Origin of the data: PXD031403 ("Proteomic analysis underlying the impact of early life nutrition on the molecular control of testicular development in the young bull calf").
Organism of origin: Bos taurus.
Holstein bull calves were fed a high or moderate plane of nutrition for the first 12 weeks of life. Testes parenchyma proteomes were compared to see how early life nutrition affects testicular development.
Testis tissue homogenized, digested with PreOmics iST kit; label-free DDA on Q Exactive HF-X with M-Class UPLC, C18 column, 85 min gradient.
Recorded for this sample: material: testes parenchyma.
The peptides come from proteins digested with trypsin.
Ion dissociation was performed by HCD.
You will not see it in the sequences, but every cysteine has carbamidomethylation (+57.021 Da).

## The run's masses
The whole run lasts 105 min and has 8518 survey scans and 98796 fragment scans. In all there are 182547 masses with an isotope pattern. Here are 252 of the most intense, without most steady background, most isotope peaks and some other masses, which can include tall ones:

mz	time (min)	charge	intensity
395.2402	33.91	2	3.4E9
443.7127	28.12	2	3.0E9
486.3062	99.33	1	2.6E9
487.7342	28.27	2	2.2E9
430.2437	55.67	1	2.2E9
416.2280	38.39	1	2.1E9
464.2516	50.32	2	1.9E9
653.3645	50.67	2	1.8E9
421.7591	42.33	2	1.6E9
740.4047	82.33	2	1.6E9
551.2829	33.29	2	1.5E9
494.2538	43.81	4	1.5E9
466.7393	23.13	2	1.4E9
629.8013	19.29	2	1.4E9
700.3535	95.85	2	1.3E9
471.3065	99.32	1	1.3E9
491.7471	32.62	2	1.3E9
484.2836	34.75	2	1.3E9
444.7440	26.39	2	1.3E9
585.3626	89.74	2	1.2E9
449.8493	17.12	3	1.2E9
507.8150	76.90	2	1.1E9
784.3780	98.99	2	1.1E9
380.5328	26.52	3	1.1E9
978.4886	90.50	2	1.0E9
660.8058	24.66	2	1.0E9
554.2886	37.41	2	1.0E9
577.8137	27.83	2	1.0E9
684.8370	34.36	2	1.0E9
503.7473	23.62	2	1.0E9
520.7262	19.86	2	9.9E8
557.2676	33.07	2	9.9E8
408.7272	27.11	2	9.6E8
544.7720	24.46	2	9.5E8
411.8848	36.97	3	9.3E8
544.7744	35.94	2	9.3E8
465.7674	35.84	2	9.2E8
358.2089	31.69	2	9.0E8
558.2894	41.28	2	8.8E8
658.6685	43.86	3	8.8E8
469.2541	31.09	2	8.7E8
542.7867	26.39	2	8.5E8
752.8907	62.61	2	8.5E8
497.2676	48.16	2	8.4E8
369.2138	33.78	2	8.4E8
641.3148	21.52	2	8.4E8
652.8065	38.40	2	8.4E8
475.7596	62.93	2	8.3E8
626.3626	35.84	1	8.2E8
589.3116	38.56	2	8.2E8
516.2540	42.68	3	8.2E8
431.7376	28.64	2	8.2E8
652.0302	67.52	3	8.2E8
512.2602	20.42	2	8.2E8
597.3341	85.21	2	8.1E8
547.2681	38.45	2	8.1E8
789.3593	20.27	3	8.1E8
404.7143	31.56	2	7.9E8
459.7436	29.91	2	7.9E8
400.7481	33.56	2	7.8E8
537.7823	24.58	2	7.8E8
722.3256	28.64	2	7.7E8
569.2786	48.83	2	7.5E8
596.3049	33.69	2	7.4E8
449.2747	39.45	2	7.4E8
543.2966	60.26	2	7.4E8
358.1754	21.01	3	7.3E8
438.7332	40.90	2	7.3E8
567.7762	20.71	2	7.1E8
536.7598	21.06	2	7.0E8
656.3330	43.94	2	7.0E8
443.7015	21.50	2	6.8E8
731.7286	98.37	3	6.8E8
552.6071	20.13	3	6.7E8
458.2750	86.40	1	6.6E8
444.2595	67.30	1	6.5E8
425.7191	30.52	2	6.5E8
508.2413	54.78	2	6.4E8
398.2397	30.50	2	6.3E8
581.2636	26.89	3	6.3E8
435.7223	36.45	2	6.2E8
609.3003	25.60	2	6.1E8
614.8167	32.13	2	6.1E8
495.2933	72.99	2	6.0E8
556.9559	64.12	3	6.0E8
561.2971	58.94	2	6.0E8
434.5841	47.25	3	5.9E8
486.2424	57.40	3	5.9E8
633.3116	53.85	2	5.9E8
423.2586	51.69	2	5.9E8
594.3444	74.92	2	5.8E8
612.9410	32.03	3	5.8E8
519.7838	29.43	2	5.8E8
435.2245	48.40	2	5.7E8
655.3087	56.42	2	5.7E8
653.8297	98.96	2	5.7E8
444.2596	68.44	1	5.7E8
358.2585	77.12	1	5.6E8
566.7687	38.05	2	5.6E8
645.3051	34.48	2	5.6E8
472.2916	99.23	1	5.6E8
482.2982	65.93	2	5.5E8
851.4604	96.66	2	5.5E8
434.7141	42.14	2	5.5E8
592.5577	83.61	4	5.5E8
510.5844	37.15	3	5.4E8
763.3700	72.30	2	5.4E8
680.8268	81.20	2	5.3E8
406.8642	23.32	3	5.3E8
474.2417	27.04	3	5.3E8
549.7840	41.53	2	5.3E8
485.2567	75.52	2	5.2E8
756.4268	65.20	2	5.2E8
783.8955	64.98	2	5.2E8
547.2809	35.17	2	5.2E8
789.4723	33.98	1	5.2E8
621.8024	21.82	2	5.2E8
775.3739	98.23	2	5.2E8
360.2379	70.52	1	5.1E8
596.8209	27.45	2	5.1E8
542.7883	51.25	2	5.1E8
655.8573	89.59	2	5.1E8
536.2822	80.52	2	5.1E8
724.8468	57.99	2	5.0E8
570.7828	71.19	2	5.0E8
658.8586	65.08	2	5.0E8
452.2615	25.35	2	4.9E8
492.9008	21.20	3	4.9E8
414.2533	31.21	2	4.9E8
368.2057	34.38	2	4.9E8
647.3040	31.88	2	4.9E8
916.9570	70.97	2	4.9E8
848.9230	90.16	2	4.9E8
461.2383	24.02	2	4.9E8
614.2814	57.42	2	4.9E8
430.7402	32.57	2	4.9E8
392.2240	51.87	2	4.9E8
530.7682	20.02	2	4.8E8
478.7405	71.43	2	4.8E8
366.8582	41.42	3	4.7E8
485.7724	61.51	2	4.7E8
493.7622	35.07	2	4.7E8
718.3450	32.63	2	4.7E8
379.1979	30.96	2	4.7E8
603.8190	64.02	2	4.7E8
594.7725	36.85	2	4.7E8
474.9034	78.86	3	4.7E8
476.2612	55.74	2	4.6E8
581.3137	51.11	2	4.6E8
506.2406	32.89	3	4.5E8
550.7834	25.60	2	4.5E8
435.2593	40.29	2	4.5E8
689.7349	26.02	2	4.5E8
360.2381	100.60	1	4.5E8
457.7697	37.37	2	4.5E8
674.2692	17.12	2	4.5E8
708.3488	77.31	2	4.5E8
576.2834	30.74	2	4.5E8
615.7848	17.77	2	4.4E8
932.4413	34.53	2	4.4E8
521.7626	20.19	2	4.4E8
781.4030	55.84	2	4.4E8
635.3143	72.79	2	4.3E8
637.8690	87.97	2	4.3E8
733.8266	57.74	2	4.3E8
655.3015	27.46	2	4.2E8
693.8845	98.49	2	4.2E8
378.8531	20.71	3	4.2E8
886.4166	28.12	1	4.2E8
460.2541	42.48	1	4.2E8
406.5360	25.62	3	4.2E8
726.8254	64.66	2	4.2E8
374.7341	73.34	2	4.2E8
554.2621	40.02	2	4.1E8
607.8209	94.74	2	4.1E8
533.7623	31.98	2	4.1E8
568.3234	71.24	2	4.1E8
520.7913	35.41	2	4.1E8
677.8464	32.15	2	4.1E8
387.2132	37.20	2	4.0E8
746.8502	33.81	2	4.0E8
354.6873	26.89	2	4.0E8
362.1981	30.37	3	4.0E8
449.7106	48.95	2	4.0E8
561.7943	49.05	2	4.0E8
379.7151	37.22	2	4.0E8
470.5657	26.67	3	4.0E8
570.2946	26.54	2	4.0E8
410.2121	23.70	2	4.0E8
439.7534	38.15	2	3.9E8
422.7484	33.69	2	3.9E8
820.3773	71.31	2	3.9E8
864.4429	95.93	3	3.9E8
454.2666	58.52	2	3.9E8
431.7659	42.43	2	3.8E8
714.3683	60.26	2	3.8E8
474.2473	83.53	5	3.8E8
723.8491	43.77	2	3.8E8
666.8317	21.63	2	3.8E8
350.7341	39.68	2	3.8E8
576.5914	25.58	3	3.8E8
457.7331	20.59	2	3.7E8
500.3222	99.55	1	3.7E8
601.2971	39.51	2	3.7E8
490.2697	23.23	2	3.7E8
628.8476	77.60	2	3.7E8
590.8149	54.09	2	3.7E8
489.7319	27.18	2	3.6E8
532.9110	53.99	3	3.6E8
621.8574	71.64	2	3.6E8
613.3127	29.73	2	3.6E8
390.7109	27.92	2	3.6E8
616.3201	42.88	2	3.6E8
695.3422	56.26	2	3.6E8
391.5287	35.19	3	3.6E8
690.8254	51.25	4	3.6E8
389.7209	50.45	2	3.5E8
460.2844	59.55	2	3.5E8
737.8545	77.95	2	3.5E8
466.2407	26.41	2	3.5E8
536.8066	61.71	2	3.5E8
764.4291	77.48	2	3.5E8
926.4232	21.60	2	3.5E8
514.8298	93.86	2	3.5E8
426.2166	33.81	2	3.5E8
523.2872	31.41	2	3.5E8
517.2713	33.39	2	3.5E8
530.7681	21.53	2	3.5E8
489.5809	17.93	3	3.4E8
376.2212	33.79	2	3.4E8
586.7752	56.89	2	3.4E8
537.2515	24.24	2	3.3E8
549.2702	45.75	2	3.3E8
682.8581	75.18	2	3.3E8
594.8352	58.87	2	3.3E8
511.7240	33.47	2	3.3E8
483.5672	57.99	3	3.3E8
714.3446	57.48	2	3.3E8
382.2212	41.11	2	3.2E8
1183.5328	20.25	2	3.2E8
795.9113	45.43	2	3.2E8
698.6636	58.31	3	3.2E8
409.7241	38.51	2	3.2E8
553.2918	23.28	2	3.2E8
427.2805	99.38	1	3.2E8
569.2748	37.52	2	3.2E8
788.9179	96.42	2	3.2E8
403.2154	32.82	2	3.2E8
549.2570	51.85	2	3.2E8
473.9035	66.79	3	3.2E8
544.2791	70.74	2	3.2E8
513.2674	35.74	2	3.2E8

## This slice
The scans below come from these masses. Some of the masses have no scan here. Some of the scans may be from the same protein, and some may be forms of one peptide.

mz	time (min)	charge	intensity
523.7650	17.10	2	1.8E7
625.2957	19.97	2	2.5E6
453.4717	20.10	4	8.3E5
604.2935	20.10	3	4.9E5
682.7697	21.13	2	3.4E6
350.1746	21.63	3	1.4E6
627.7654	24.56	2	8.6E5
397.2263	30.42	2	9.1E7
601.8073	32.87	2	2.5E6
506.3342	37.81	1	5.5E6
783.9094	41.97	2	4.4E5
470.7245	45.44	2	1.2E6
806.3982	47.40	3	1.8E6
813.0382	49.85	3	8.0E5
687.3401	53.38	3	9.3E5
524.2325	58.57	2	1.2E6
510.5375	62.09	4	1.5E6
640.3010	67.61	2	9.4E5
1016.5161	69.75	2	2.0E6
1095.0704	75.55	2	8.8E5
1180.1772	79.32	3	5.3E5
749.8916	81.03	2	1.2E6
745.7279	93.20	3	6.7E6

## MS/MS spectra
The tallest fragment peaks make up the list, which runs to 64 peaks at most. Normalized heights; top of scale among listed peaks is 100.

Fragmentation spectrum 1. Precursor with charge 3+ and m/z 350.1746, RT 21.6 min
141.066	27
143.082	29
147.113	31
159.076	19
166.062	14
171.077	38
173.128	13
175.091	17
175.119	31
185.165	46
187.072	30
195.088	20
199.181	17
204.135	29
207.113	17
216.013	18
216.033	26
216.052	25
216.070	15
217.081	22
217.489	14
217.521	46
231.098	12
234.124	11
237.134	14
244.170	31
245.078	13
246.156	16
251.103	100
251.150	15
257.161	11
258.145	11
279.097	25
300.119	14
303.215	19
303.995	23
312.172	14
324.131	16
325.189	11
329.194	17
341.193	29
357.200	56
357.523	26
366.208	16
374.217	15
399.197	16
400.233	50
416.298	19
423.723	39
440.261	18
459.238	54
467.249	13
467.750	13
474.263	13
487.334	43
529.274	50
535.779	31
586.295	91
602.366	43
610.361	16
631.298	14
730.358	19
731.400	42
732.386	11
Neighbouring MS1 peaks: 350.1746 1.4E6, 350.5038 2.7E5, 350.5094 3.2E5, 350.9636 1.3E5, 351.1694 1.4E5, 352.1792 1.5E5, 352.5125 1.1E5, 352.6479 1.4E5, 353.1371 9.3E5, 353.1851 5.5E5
Assignments: 147.113 (y1) | 303.215 (y2) | 416.298 (y3) | 487.334 (y4) | 244.170 (y4++) | 602.366 (y5) | 731.400 (y6) | 366.208 (y6++) | 423.723 (y7++) | 459.238 (y8++) | 357.200 (y6-H2O++) | 175.091 (a2)
Candidates, best first:
1. MADEDALRK (confidence 0.99)

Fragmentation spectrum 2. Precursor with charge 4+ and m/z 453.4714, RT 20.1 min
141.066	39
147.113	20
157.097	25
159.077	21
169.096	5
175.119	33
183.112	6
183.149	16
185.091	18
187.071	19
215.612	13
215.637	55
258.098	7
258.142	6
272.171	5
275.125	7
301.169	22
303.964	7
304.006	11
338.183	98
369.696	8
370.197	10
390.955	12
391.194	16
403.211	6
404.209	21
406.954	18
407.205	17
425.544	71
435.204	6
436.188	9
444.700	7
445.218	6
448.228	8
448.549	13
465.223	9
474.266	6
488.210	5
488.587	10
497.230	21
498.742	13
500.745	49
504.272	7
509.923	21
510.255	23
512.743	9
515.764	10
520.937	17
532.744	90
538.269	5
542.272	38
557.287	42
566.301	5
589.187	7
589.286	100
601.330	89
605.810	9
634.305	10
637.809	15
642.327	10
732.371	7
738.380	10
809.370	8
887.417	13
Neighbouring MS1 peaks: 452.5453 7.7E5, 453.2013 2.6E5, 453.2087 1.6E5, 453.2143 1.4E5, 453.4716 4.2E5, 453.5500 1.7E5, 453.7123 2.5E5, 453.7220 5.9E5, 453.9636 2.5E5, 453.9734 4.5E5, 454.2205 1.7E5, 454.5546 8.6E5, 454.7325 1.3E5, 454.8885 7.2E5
Assignments: 175.119 (y1) | 391.194 (y3) | 504.272 (y4) | 601.330 (y5) | 301.169 (y5++) | 738.380 (y6) | 369.696 (y6++) | 642.327 (y11++) | 509.923 (y13+++) | 542.272 (y14+++) | 406.954 (y14++++) | 187.071 (b2) | 159.077 (a2) | 338.183 (int(HVT)) | 407.205 (y14++++ 13C) | 510.255 (y13+++ 13C)
Candidates, best first:
1. ADPPM[+15.9949]AHVTHHPISER (confidence 0.99)

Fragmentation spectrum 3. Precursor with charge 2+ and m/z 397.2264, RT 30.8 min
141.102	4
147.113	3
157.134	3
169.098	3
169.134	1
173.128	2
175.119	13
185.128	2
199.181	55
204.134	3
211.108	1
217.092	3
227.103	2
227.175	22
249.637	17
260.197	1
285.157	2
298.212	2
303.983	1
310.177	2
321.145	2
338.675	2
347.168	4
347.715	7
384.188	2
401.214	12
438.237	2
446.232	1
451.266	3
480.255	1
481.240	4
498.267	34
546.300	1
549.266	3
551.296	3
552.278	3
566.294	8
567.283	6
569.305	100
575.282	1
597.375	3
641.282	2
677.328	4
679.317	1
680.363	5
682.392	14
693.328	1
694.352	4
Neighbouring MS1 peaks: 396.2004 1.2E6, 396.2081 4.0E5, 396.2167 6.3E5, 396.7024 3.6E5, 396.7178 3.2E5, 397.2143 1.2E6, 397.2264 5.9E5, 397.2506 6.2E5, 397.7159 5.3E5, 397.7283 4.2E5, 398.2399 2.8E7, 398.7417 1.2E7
Assignments: 147.113 (y1) | 567.283 (y5) | 680.363 (y6) | 227.175 (b2) | 549.266 (y5-H2O) | 199.181 (a2)
Candidates, best first:
1. LLSFGEK (confidence 0.70)
2. IIGFTDK (confidence 0.20)
Another sequence also explains some of the peaks.

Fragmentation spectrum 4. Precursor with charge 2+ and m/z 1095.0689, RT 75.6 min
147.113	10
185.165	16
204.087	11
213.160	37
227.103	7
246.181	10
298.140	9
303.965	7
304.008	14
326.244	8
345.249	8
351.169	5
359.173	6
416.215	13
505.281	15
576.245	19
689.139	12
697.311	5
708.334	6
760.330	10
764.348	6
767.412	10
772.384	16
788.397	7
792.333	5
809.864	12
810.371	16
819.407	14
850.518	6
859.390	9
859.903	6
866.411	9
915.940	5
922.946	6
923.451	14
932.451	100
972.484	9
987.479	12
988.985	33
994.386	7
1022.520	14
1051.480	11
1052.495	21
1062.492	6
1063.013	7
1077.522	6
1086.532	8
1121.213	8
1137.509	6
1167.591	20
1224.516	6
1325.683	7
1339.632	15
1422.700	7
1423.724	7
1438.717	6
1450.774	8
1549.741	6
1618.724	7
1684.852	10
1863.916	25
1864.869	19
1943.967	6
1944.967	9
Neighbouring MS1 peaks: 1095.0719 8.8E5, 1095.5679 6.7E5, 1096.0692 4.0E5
Assignments: 147.113 (y1) | 246.181 (y2) | 345.249 (y3) | 505.281 (y4) | 767.412 (y6) | 1167.591 (y9) | 1339.632 (y11) | 1438.717 (y12) | 819.407 (y14++) | 1863.916 (y16) | 932.451 (y16++) | 988.985 (y17++) | 213.160 (b2) | 326.244 (b3) | 850.518 (b8) | 1684.852 (b15) | 922.946 (b16++) | 1943.967 (b17) | 972.484 (b17++) | 1549.741 (y13-NH3) | 923.451 (y16-H2O++) | 185.165 (a2) | 227.103 (int(PE)) | 298.140 (int(PEA)) | 359.173 (int(VCV)) | 1944.967 (b17 13C)
Candidates, best first:
1. LVLPEAQVGDERDYVCVVK (confidence 0.99)

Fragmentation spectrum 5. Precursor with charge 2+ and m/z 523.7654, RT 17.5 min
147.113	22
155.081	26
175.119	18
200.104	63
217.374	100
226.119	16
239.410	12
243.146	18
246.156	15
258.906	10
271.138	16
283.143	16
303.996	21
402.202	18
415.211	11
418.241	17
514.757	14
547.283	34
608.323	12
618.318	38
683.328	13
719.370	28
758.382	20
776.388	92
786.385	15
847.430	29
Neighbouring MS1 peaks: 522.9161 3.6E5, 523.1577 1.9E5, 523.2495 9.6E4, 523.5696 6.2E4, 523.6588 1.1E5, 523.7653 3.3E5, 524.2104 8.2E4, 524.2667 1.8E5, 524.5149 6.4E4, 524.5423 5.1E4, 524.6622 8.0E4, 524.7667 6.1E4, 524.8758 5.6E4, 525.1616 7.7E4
Assignments: 175.119 (y1) | 246.156 (y2) | 418.241 (y4) | 547.283 (y5) | 618.318 (y6) | 719.370 (y7) | 776.388 (y8) | 847.430 (y9) | 200.104 (b3) | 271.138 (b4) | 758.382 (y8-H2O) | 415.211 (y9-H2O++) | 243.146 (a4) | 514.757 (precursor-H2O++)
Candidates, best first:
1. AGAAGTAEATAR (confidence 0.99)

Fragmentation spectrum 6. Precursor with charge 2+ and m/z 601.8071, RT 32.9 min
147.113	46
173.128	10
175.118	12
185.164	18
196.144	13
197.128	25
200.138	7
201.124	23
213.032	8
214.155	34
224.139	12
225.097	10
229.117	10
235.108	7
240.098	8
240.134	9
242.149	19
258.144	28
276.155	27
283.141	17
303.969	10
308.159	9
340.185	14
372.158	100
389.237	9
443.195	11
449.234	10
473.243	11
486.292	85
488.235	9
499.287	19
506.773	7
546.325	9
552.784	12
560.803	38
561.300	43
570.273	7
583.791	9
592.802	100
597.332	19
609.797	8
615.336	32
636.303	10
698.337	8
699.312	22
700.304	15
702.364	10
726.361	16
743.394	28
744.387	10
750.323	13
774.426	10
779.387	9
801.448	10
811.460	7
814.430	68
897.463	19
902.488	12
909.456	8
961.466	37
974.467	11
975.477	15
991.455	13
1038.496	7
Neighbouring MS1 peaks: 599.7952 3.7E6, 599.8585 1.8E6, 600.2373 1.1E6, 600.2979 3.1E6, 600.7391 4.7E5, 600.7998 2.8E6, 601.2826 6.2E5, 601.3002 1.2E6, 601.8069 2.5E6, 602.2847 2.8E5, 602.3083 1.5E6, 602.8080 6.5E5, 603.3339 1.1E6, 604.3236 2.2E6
Assignments: 147.113 (y1) | 276.155 (y2) | 389.237 (y3) | 486.292 (y4) | 615.336 (y5) | 743.394 (y6) | 814.430 (y7) | 961.466 (y8) | 242.149 (b2) | 258.144 (y2-H2O) | 726.361 (y6-NH3) | 897.463 (y8-CH4SO) | 224.139 (b2-H2O) | 372.158 (b3-NH3) | 443.195 (b4-NH3) | 570.273 (b5-H2O) | 699.312 (b6-H2O) | 700.304 (b6-NH3) | 909.456 (b8-H2O) | 1038.496 (b9-H2O) | 214.155 (a2) | 592.802 (precursor-H2O++) | 340.185 (int(EPL))
Candidates, best first:
1. QLM[+15.9949]AQEPLEK (confidence 0.99)

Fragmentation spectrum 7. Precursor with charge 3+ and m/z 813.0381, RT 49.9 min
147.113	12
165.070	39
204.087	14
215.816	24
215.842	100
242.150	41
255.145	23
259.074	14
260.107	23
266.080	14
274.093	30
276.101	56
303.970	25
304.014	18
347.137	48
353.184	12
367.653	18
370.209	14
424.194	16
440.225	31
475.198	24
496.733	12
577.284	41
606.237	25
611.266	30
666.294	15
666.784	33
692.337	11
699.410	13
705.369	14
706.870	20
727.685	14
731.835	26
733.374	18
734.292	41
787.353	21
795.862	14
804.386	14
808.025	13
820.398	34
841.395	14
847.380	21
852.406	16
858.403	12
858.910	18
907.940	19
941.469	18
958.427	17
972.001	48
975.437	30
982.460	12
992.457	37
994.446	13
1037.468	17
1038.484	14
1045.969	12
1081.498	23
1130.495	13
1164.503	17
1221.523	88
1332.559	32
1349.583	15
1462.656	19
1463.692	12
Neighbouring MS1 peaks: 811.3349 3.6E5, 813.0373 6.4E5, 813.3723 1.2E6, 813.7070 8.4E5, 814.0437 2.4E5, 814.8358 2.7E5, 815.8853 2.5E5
Assignments: 255.145 (y2) | 440.225 (y4) | 577.284 (y5) | 733.374 (y7) | 820.398 (y8) | 992.457 (y10) | 496.733 (y10++) | 1164.503 (y12) | 1221.523 (y13) | 611.266 (y13++) | 1349.583 (y14) | 1462.656 (y15) | 731.835 (y15++) | 795.862 (y16++) | 852.406 (y17++) | 1081.498 (y21++) | 276.101 (b2) | 347.137 (b3) | 475.198 (b4) | 606.237 (b5) | 734.292 (b6) | 847.380 (b7) | 975.437 (b8) | 1332.559 (y14-NH3) | 666.294 (y14-H2O++) | 666.784 (y14-NH3++) | 787.353 (y16-NH3++) | 1037.468 (y20-NH3++) | 259.074 (b2-NH3) | 242.150 (int(QL)) | 260.107 (int(QM)) | 370.209 (int(QLQ))
Candidates, best first:
1. M[+15.9949]QAQMQLQLQGGDGDSGVHGQHV (confidence 0.99)

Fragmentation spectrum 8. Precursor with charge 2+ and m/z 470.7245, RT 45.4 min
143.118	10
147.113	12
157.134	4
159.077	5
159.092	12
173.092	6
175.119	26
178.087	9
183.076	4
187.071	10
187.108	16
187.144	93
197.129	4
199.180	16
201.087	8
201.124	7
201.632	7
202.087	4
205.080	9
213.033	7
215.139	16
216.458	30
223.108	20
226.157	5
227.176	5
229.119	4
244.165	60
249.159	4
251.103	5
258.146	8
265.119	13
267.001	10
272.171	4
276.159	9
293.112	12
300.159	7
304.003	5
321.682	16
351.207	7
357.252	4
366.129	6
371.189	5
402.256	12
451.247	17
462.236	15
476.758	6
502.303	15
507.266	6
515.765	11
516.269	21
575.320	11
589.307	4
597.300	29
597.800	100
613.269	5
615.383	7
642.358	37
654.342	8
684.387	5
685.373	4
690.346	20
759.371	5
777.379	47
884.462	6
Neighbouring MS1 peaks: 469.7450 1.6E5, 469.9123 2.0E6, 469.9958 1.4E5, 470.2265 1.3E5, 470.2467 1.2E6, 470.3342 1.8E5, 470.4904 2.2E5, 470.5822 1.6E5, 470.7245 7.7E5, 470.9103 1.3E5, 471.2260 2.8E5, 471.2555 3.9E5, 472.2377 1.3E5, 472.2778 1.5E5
Assignments: 147.113 (y1) | 276.159 (y2) | 462.236 (y3) | 575.320 (y4) | 690.346 (y5) | 777.379 (y6) | 251.103 (b2) | 366.129 (b3) | 258.146 (y2-H2O) | 759.371 (y6-H2O) | 223.108 (a2) | 159.092 (imm. W)
Candidates, best first:
1. YSDLWEK (confidence 0.99)

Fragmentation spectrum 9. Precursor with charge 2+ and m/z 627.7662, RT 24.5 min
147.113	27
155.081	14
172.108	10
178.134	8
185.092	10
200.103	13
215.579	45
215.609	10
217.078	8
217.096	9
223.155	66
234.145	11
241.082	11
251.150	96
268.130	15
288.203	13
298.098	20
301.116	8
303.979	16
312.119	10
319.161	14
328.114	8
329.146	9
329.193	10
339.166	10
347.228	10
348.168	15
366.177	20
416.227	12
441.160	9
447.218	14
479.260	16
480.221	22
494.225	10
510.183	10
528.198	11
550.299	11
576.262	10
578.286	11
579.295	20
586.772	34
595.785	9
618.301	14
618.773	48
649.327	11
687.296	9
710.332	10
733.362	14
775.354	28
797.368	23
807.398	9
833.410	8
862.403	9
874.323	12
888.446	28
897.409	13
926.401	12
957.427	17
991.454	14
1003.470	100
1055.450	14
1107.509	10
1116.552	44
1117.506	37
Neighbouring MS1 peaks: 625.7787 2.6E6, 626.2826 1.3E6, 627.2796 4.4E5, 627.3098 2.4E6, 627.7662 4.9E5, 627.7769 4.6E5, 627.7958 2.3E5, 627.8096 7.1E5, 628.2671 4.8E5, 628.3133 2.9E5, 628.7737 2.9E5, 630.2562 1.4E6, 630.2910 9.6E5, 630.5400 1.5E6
Assignments: 147.113 (y1) | 234.145 (y2) | 957.427 (y8) | 298.098 (b2) | 874.323 (b7) | 618.773 (precursor-H2O++)
Candidates, best first:
1. HCTMSQEFSK (confidence 0.90)
Probable co-eluting peptide: HLDIAQEQGDK, charge 2, m/z 627.31; its peaks: 251.150 (b2) | 319.161 (y3) | 366.177 (b3) | 447.218 (y4) | 479.260 (b4) | 550.299 (b5) | 576.262 (y5) | 775.354 (y7) | 807.398 (b7) | 888.446 (y8) | 1003.470 (y9) | 1107.509 (b10) | 1116.552 (y10)

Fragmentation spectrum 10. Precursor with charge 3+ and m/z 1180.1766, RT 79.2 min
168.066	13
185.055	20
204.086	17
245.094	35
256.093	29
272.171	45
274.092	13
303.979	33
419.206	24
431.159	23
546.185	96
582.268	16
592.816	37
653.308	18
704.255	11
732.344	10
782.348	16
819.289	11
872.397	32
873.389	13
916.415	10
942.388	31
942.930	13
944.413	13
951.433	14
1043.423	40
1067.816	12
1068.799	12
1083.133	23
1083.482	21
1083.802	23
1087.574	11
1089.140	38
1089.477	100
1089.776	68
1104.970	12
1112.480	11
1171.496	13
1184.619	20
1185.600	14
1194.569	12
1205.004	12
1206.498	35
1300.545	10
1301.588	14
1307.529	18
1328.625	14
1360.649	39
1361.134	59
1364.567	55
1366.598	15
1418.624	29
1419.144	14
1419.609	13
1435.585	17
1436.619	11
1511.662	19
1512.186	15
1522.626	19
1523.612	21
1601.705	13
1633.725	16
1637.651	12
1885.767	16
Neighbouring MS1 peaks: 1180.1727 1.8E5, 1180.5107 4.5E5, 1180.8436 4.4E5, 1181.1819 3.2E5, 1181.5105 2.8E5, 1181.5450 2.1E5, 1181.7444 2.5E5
Assignments: 272.171 (y2) | 419.206 (y3) | 582.268 (y4) | 653.308 (y5) | 782.348 (y6) | 942.388 (y7) | 1043.423 (y8) | 1206.498 (y9) | 1307.529 (y10) | 1364.567 (y11) | 1435.585 (y12) | 1522.626 (y13) | 1637.651 (y14) | 1885.767 (y16) | 1104.970 (y19++) | 1205.004 (y21++) | 1089.140 (y29+++) | 704.255 (b7) | 819.289 (b8) | 951.433 (b18++) | 185.055 (b2-H2O) | 256.093 (b3-H2O) | 431.159 (int(PM[+15.9949]GE)) | 546.185 (int(PM[+15.9949]GED)) | 1089.477 (y29+++ 13C)
Candidates, best first:
1. DSAPM[+15.9949]GEDPTLSLHSVTFDSAGTYTCEAYM[+15.9949]PR (confidence 0.99)

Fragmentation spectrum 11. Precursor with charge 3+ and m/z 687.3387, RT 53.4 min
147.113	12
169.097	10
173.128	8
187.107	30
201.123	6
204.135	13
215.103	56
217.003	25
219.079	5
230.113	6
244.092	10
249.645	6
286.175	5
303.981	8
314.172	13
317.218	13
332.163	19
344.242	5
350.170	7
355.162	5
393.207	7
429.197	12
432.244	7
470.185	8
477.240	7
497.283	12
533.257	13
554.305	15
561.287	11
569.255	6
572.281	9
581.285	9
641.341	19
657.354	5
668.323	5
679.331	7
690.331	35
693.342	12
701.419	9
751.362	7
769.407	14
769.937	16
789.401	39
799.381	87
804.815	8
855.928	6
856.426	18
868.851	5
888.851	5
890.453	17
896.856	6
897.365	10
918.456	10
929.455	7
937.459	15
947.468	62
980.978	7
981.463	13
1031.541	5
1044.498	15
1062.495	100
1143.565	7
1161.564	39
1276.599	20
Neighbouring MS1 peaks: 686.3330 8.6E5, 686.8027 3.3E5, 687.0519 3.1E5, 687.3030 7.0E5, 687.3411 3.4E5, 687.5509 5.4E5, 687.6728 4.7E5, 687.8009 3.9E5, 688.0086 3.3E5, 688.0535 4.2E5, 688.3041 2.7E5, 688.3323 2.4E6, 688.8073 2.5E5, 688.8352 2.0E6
Assignments: 393.207 (y7++) | 693.342 (y12++) | 799.381 (y14++) | 855.928 (y15++) | 937.459 (y16++) | 980.978 (y17++) | 187.107 (b2) | 350.170 (b3) | 169.097 (b2-H2O) | 332.163 (b3-H2O)
Candidates, best first:
1. VSYIPDEQITQ[+0.9840]GPENGRR (confidence 0.35)
2. VSYIPDEQITQGPEN[+0.9840]GRR (confidence 0.35)
3. VSYIPDEQ[+0.9840]ITQGPENGRR (confidence 0.20)
Same sequence; the site is what is uncertain.

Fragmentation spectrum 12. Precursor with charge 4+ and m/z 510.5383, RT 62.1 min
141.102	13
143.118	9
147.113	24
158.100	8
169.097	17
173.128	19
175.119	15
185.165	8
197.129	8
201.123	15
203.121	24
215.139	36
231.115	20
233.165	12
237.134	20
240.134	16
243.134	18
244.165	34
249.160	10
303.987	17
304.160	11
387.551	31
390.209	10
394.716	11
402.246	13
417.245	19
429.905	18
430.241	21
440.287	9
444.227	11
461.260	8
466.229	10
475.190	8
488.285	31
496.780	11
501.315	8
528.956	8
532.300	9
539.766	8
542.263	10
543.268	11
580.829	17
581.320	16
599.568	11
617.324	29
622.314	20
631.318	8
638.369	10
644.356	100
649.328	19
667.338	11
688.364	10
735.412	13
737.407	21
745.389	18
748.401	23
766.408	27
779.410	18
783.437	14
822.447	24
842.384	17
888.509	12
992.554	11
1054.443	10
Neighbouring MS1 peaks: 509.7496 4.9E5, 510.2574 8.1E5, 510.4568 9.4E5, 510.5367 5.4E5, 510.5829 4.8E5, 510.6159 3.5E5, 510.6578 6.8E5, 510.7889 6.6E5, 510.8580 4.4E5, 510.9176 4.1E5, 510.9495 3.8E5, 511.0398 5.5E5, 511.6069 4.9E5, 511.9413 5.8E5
Assignments: 147.113 (y1) | 244.165 (y2) | 440.287 (y4) | 735.412 (y7) | 822.447 (y8) | 461.260 (y9++) | 992.554 (y10) | 496.780 (y10++) | 532.300 (y11++) | 580.829 (y12++) | 387.551 (y12+++) | 243.134 (b2) | 667.338 (b6) | 766.408 (b7) | 649.328 (b6-H2O) | 748.401 (b7-H2O) | 215.139 (a2) | 240.134 (int(PAA))
Candidates, best first:
1. EISHSIVLPAAVSSAHPVPK (confidence 0.99)

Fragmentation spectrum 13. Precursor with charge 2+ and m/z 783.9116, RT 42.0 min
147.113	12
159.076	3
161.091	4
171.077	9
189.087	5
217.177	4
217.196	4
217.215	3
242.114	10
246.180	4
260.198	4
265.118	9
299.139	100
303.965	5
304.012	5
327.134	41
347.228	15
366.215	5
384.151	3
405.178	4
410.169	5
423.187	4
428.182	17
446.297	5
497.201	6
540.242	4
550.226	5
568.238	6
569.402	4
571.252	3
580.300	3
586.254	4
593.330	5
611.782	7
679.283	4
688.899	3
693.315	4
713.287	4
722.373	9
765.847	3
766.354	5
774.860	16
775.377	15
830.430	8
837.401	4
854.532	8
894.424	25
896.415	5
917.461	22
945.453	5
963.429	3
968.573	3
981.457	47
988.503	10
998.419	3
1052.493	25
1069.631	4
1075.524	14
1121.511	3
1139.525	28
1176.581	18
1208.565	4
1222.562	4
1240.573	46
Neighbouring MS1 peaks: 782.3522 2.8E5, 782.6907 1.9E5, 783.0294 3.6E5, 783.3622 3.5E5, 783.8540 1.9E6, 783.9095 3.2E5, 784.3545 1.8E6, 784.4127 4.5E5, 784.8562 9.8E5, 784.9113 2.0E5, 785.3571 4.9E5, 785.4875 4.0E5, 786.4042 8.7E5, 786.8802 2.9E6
Assignments: 147.113 (y1) | 246.180 (y2) | 569.402 (y5) | 854.532 (y8) | 968.573 (y9) | 1069.631 (y10) | 159.076 (b2) | 713.287 (b7) | 998.419 (b10) | 1208.565 (b12)
Candidates, best first:
1. TGSDHTNPTSPLLVK (confidence 0.90)
Probable co-eluting peptide: YYTSASGDEM[+15.9949]VSLK, charge 2, m/z 783.85; its peaks: 260.198 (y2) | 327.134 (b2) | 347.228 (y3) | 428.182 (b3) | 446.297 (y4) | 586.254 (b5) | 593.330 (y5) | 722.373 (y6) | 837.401 (y7) | 894.424 (y8) | 981.457 (y9) | 1052.493 (y10) | 1139.525 (y11) | 1240.573 (y12)

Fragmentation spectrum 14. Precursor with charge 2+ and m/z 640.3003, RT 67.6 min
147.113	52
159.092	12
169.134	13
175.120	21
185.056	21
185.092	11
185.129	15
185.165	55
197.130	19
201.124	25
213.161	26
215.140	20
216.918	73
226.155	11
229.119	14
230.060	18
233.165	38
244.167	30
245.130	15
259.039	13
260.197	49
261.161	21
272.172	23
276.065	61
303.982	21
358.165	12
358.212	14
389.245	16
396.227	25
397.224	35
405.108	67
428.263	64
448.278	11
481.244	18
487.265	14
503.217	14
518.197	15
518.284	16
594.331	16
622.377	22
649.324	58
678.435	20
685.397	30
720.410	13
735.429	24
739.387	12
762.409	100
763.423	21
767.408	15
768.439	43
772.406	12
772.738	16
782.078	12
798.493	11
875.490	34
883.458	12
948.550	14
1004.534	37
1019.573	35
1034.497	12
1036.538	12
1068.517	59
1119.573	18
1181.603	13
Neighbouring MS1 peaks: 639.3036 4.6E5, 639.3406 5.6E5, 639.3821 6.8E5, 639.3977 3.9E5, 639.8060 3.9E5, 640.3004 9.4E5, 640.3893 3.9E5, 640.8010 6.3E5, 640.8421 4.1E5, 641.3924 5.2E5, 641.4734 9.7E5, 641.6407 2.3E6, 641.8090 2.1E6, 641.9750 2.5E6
Assignments: 147.113 (y1) | 260.197 (y2) | 389.245 (y3) | 518.284 (y4) | 649.324 (y5) | 762.409 (y6) | 875.490 (y7) | 1004.534 (y8) | 1119.573 (y9) | 276.065 (b2) | 405.108 (b3) | 518.197 (b4) | 358.165 (int(DEI)) | 503.217 (int(LMEE))
Candidates, best first:
1. CDEILMEEIK (confidence 0.99)

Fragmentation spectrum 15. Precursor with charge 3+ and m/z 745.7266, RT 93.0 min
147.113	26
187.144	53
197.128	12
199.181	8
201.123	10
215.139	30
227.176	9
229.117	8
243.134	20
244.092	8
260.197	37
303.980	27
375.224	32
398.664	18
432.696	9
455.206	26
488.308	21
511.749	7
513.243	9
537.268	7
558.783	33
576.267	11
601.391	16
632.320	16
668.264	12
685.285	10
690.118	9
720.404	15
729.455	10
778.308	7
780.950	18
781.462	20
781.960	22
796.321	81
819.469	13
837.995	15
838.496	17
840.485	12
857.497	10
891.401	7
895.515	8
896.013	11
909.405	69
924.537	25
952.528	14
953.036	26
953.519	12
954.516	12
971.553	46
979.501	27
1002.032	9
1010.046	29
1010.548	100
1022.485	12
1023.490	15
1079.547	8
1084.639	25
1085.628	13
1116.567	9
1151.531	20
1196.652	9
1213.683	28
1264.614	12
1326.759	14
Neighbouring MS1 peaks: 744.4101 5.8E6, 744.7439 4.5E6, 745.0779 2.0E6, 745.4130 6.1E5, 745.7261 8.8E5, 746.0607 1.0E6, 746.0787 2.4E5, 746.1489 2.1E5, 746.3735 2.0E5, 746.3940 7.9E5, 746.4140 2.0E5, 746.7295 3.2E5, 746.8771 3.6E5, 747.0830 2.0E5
Assignments: no assignments
Candidates, best first: not identified
Part of the spectrum fits: DLFHCVSFTLPR, charge 2, m/z 746.37; its peaks: 229.117 (b2) | 513.243 (b4) | 720.404 (y6) | 819.469 (y7) | 979.501 (y8) | 1116.567 (y9)

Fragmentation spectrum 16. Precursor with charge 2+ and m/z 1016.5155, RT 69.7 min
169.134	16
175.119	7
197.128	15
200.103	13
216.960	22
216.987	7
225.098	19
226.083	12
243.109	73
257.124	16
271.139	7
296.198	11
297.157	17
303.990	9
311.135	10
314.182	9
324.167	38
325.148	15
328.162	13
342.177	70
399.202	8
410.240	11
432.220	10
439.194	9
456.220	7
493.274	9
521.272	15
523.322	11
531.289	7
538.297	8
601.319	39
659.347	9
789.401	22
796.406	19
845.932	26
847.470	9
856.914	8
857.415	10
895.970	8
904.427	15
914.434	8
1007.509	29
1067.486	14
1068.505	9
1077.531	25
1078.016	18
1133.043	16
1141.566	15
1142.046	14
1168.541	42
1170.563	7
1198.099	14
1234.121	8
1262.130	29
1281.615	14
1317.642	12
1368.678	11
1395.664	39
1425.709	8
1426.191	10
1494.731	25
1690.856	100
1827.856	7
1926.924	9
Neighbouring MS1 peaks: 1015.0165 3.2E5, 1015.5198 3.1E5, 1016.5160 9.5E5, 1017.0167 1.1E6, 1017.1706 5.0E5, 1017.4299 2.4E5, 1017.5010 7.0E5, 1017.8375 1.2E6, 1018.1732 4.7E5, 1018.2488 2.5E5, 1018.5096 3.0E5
Assignments: 601.319 (y5) | 789.401 (y7) | 904.427 (y8) | 1067.486 (y9) | 1168.541 (y10) | 1281.615 (y11) | 1395.664 (y12) | 1494.731 (y13) | 1690.856 (y15) | 845.932 (y15++) | 243.109 (b2) | 342.177 (b3) | 538.297 (b5) | 225.098 (b2-H2O) | 226.083 (b2-NH3) | 324.167 (b3-H2O) | 325.148 (b3-NH3) | 521.272 (b5-NH3) | 847.470 (b8-NH3) | 314.182 (a3) | 1007.509 (precursor-H2O++) | 169.134 (int(VP-CO)) | 197.128 (int(VP)) | 296.198 (int(VPV)) | 410.240 (int(NVPV)) | 523.322 (int(PVVNI))
Candidates, best first:
1. QNVPVVNITYDSTPEEVK (confidence 0.99)
Probable co-eluting peptide: AQGAAQGAIQGAVVDTQDTEQTLHQVQER, charge 3, m/z 1017.17; its peaks: 175.119 (y1) | 200.103 (b2) | 257.124 (b3) | 328.162 (b4) | 432.220 (y3) | 531.289 (y4) | 659.347 (y5) | 796.406 (y6) | 1368.678 (y11) | 1827.856 (y15) | 1926.924 (y16)

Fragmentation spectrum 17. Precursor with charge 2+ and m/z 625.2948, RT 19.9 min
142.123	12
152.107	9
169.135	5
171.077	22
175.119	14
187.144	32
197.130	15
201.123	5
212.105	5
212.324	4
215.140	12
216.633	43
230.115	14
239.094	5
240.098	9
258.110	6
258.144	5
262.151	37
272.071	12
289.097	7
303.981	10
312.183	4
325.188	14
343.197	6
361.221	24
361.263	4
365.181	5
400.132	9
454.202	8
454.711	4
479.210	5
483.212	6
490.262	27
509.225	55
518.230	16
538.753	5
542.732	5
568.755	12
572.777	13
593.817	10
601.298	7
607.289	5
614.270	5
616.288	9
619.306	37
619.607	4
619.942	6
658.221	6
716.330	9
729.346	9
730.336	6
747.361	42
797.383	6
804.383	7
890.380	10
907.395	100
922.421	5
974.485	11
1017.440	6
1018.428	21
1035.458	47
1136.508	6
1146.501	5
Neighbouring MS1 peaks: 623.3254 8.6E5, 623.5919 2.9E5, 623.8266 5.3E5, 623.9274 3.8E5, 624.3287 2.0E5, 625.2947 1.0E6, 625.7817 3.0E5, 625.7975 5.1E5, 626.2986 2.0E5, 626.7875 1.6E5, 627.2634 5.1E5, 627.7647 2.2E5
Assignments: 175.119 (y1) | 262.151 (y2) | 361.221 (y3) | 490.262 (y4) | 619.306 (y5) | 747.361 (y6) | 907.395 (y7) | 454.202 (y7++) | 1035.458 (y8) | 518.230 (y8++) | 1136.508 (y9) | 568.755 (y9++) | 215.140 (b2) | 343.197 (b3) | 601.298 (y5-H2O) | 729.346 (y6-H2O) | 730.336 (y6-NH3) | 365.181 (y6-H2O++) | 890.380 (y7-NH3) | 1017.440 (y8-H2O) | 1018.428 (y8-NH3) | 509.225 (y8-H2O++) | 197.130 (b2-H2O) | 325.188 (b3-H2O) | 187.144 (a2) | 616.288 (precursor-H2O++) | 212.105 (int(TQ-H2O)) | 230.115 (int(TQ)) | 240.098 (int(QE-H2O)) | 258.110 (int(QE)) | 289.097 (int(QC))
Candidates, best first:
1. LTQCQEEVSR (confidence 0.99)

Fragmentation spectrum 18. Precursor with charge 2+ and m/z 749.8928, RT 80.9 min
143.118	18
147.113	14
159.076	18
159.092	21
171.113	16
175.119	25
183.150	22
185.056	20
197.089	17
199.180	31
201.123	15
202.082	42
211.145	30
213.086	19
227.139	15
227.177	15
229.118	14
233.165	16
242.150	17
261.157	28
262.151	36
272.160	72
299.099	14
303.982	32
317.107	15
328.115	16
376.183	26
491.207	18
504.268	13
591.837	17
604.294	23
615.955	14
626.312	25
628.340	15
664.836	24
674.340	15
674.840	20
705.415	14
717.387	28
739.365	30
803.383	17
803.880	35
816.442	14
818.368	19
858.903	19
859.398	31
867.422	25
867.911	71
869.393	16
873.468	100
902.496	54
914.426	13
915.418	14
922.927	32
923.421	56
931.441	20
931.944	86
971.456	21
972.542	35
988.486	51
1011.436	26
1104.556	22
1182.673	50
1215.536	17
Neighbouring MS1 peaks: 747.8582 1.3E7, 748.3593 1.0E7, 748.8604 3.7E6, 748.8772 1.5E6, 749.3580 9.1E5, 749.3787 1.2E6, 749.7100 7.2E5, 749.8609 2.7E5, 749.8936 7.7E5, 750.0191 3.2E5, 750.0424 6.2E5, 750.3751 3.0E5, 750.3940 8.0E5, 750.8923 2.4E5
Assignments: 175.119 (y1) | 902.496 (y8) | 664.836 (y12++) | 171.113 (b2) | 143.118 (a2)
Candidates, best first:
1. LGPDDVSVDIEAIR (confidence 0.60)

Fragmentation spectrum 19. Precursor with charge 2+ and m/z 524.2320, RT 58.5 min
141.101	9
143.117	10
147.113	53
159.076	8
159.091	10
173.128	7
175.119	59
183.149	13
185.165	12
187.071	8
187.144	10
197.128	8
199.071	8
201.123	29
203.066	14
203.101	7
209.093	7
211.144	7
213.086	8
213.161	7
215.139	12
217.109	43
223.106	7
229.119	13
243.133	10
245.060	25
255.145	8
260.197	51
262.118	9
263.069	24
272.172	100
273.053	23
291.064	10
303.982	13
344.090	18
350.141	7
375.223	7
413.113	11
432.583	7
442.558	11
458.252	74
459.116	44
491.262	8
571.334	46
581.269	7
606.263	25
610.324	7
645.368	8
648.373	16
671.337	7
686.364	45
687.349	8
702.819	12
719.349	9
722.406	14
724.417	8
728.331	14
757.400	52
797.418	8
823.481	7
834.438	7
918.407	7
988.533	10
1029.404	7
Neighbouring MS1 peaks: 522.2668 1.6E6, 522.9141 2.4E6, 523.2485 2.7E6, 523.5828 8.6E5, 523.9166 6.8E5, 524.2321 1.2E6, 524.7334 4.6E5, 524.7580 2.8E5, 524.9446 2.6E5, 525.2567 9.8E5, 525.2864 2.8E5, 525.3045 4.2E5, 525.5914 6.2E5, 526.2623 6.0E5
Assignments: no assignments
Candidates, best first: unknown

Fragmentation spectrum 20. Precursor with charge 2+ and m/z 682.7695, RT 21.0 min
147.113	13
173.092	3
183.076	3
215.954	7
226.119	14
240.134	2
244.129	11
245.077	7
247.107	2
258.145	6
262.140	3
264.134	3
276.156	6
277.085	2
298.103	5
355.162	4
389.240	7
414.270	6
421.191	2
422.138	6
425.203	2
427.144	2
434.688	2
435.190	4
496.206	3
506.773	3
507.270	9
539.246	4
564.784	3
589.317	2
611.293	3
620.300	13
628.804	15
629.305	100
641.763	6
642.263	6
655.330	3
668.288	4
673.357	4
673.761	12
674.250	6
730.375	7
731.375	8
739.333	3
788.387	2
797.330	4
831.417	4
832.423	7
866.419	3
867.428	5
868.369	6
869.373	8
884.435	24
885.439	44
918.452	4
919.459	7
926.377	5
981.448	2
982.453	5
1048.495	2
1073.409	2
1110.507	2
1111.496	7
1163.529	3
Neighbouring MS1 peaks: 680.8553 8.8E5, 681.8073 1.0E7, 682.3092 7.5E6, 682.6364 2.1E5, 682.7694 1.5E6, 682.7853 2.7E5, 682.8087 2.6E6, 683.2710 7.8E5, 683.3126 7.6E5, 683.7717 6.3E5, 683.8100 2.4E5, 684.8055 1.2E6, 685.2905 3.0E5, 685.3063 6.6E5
Assignments: 147.113 (y1) | 262.140 (y2) | 425.203 (y3) | 539.246 (y4) | 668.288 (y5) | 797.330 (y6) | 926.377 (y7) | 1073.409 (y8) | 244.129 (y2-H2O) | 422.138 (b3-NH3) | 264.134 (a2) | 673.761 (precursor-H2O++) | 674.250 (precursor-NH3++)
Candidates, best first:
1. QYM[+15.9949]EEENYDK (confidence 0.99)

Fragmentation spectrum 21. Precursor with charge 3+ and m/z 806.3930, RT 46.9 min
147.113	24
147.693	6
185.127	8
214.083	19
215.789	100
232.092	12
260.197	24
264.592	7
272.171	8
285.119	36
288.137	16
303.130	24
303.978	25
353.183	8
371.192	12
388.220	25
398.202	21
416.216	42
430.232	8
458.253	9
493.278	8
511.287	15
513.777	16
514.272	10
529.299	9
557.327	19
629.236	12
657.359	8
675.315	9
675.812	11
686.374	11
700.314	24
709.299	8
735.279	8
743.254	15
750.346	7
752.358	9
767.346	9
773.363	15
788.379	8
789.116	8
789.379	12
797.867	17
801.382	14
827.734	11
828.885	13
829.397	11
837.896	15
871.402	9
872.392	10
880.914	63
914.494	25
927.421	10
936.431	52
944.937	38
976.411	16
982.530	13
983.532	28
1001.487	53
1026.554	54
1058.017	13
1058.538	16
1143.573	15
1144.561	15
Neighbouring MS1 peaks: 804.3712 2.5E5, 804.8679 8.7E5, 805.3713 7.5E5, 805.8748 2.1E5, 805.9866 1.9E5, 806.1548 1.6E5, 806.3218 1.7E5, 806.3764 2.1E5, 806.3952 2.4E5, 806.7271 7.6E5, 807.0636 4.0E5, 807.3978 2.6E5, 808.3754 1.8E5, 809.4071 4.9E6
Assignments: 147.113 (y1) | 260.197 (y2) | 557.327 (y5) | 686.374 (y6) | 1026.554 (y9) | 513.777 (y9++) | 773.363 (y14++) | 880.914 (y16++) | 944.937 (y17++) | 1001.487 (y18++) | 1058.017 (y19++) | 232.092 (b3) | 303.130 (b4) | 416.216 (b5) | 529.299 (b6) | 657.359 (b7) | 828.885 (y15-NH3++) | 872.392 (y16-NH3++) | 936.431 (y17-NH3++) | 214.083 (b3-H2O) | 285.119 (b4-H2O) | 398.202 (b5-H2O) | 511.287 (b6-H2O) | 388.220 (a5) | 185.127 (int(AL))
Candidates, best first:
1. SGSALLQSQSSTEDPKDEPAELK (confidence 0.99)

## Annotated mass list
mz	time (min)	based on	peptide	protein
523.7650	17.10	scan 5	AGAAGTAEATAR	BCAM
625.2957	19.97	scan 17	LTQCQEEVSR	CD74
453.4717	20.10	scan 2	ADPPM[+15.9949]AHVTHHPISER	BOLA-NC1
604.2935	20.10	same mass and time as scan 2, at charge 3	ADPPM[+15.9949]AHVTHHPISER	BOLA-NC1
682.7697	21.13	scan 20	QYM[+15.9949]EEENYDK	TOMM70
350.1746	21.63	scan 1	MADEDALRK	RNF20
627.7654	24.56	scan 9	HCTMSQEFSK	RNF20
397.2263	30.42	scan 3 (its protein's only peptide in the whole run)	LLSFGEK (uncertain)	Protein associated with ABC transporters (F1MIU1), if the peptide is right (rests on one peptide)
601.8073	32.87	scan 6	QLM[+15.9949]AQEPLEK	COX19
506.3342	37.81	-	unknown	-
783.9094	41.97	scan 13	TGSDHTNPTSPLLVK	REPS1
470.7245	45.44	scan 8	YSDLWEK	INPP5K
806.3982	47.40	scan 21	SGSALLQSQSSTEDPKDEPAELK	RNF20
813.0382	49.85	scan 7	M[+15.9949]QAQMQLQLQGGDGDSGVHGQHV	SEPTIN2
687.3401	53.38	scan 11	VSYIPDEQITQ[+0.9840]GPENGRR (site uncertain)	IGF2BP1
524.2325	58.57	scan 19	unknown	-
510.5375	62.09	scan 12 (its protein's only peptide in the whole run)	EISHSIVLPAAVSSAHPVPK	METAP1D (rests on one peptide)
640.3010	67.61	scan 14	CDEILMEEIK	RNF20
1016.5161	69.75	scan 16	QNVPVVNITYDSTPEEVK	EPS8
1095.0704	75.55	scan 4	LVLPEAQVGDERDYVCVVK	BCAM
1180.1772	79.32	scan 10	DSAPM[+15.9949]GEDPTLSLHSVTFDSAGTYTCEAYM[+15.9949]PR	BCAM
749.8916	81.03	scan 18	LGPDDVSVDIEAIR (uncertain)	UBE3A, if the peptide is right
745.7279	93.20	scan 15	unknown	-

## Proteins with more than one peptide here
- Scans 1, 9, 14 and 21: 4 peptides of E3 ubiquitin-protein ligase BRE1A (RNF20, A2VDP1). These scans cover residues 243-252, 515-537, 695-703 and 905-914 of its 975 residues.
- Scans 4, 5 and 10: 3 peptides of Basal cell adhesion molecule (BCAM, Q9MZ08). These scans cover residues 110-140 and 399-430 of its 628 residues.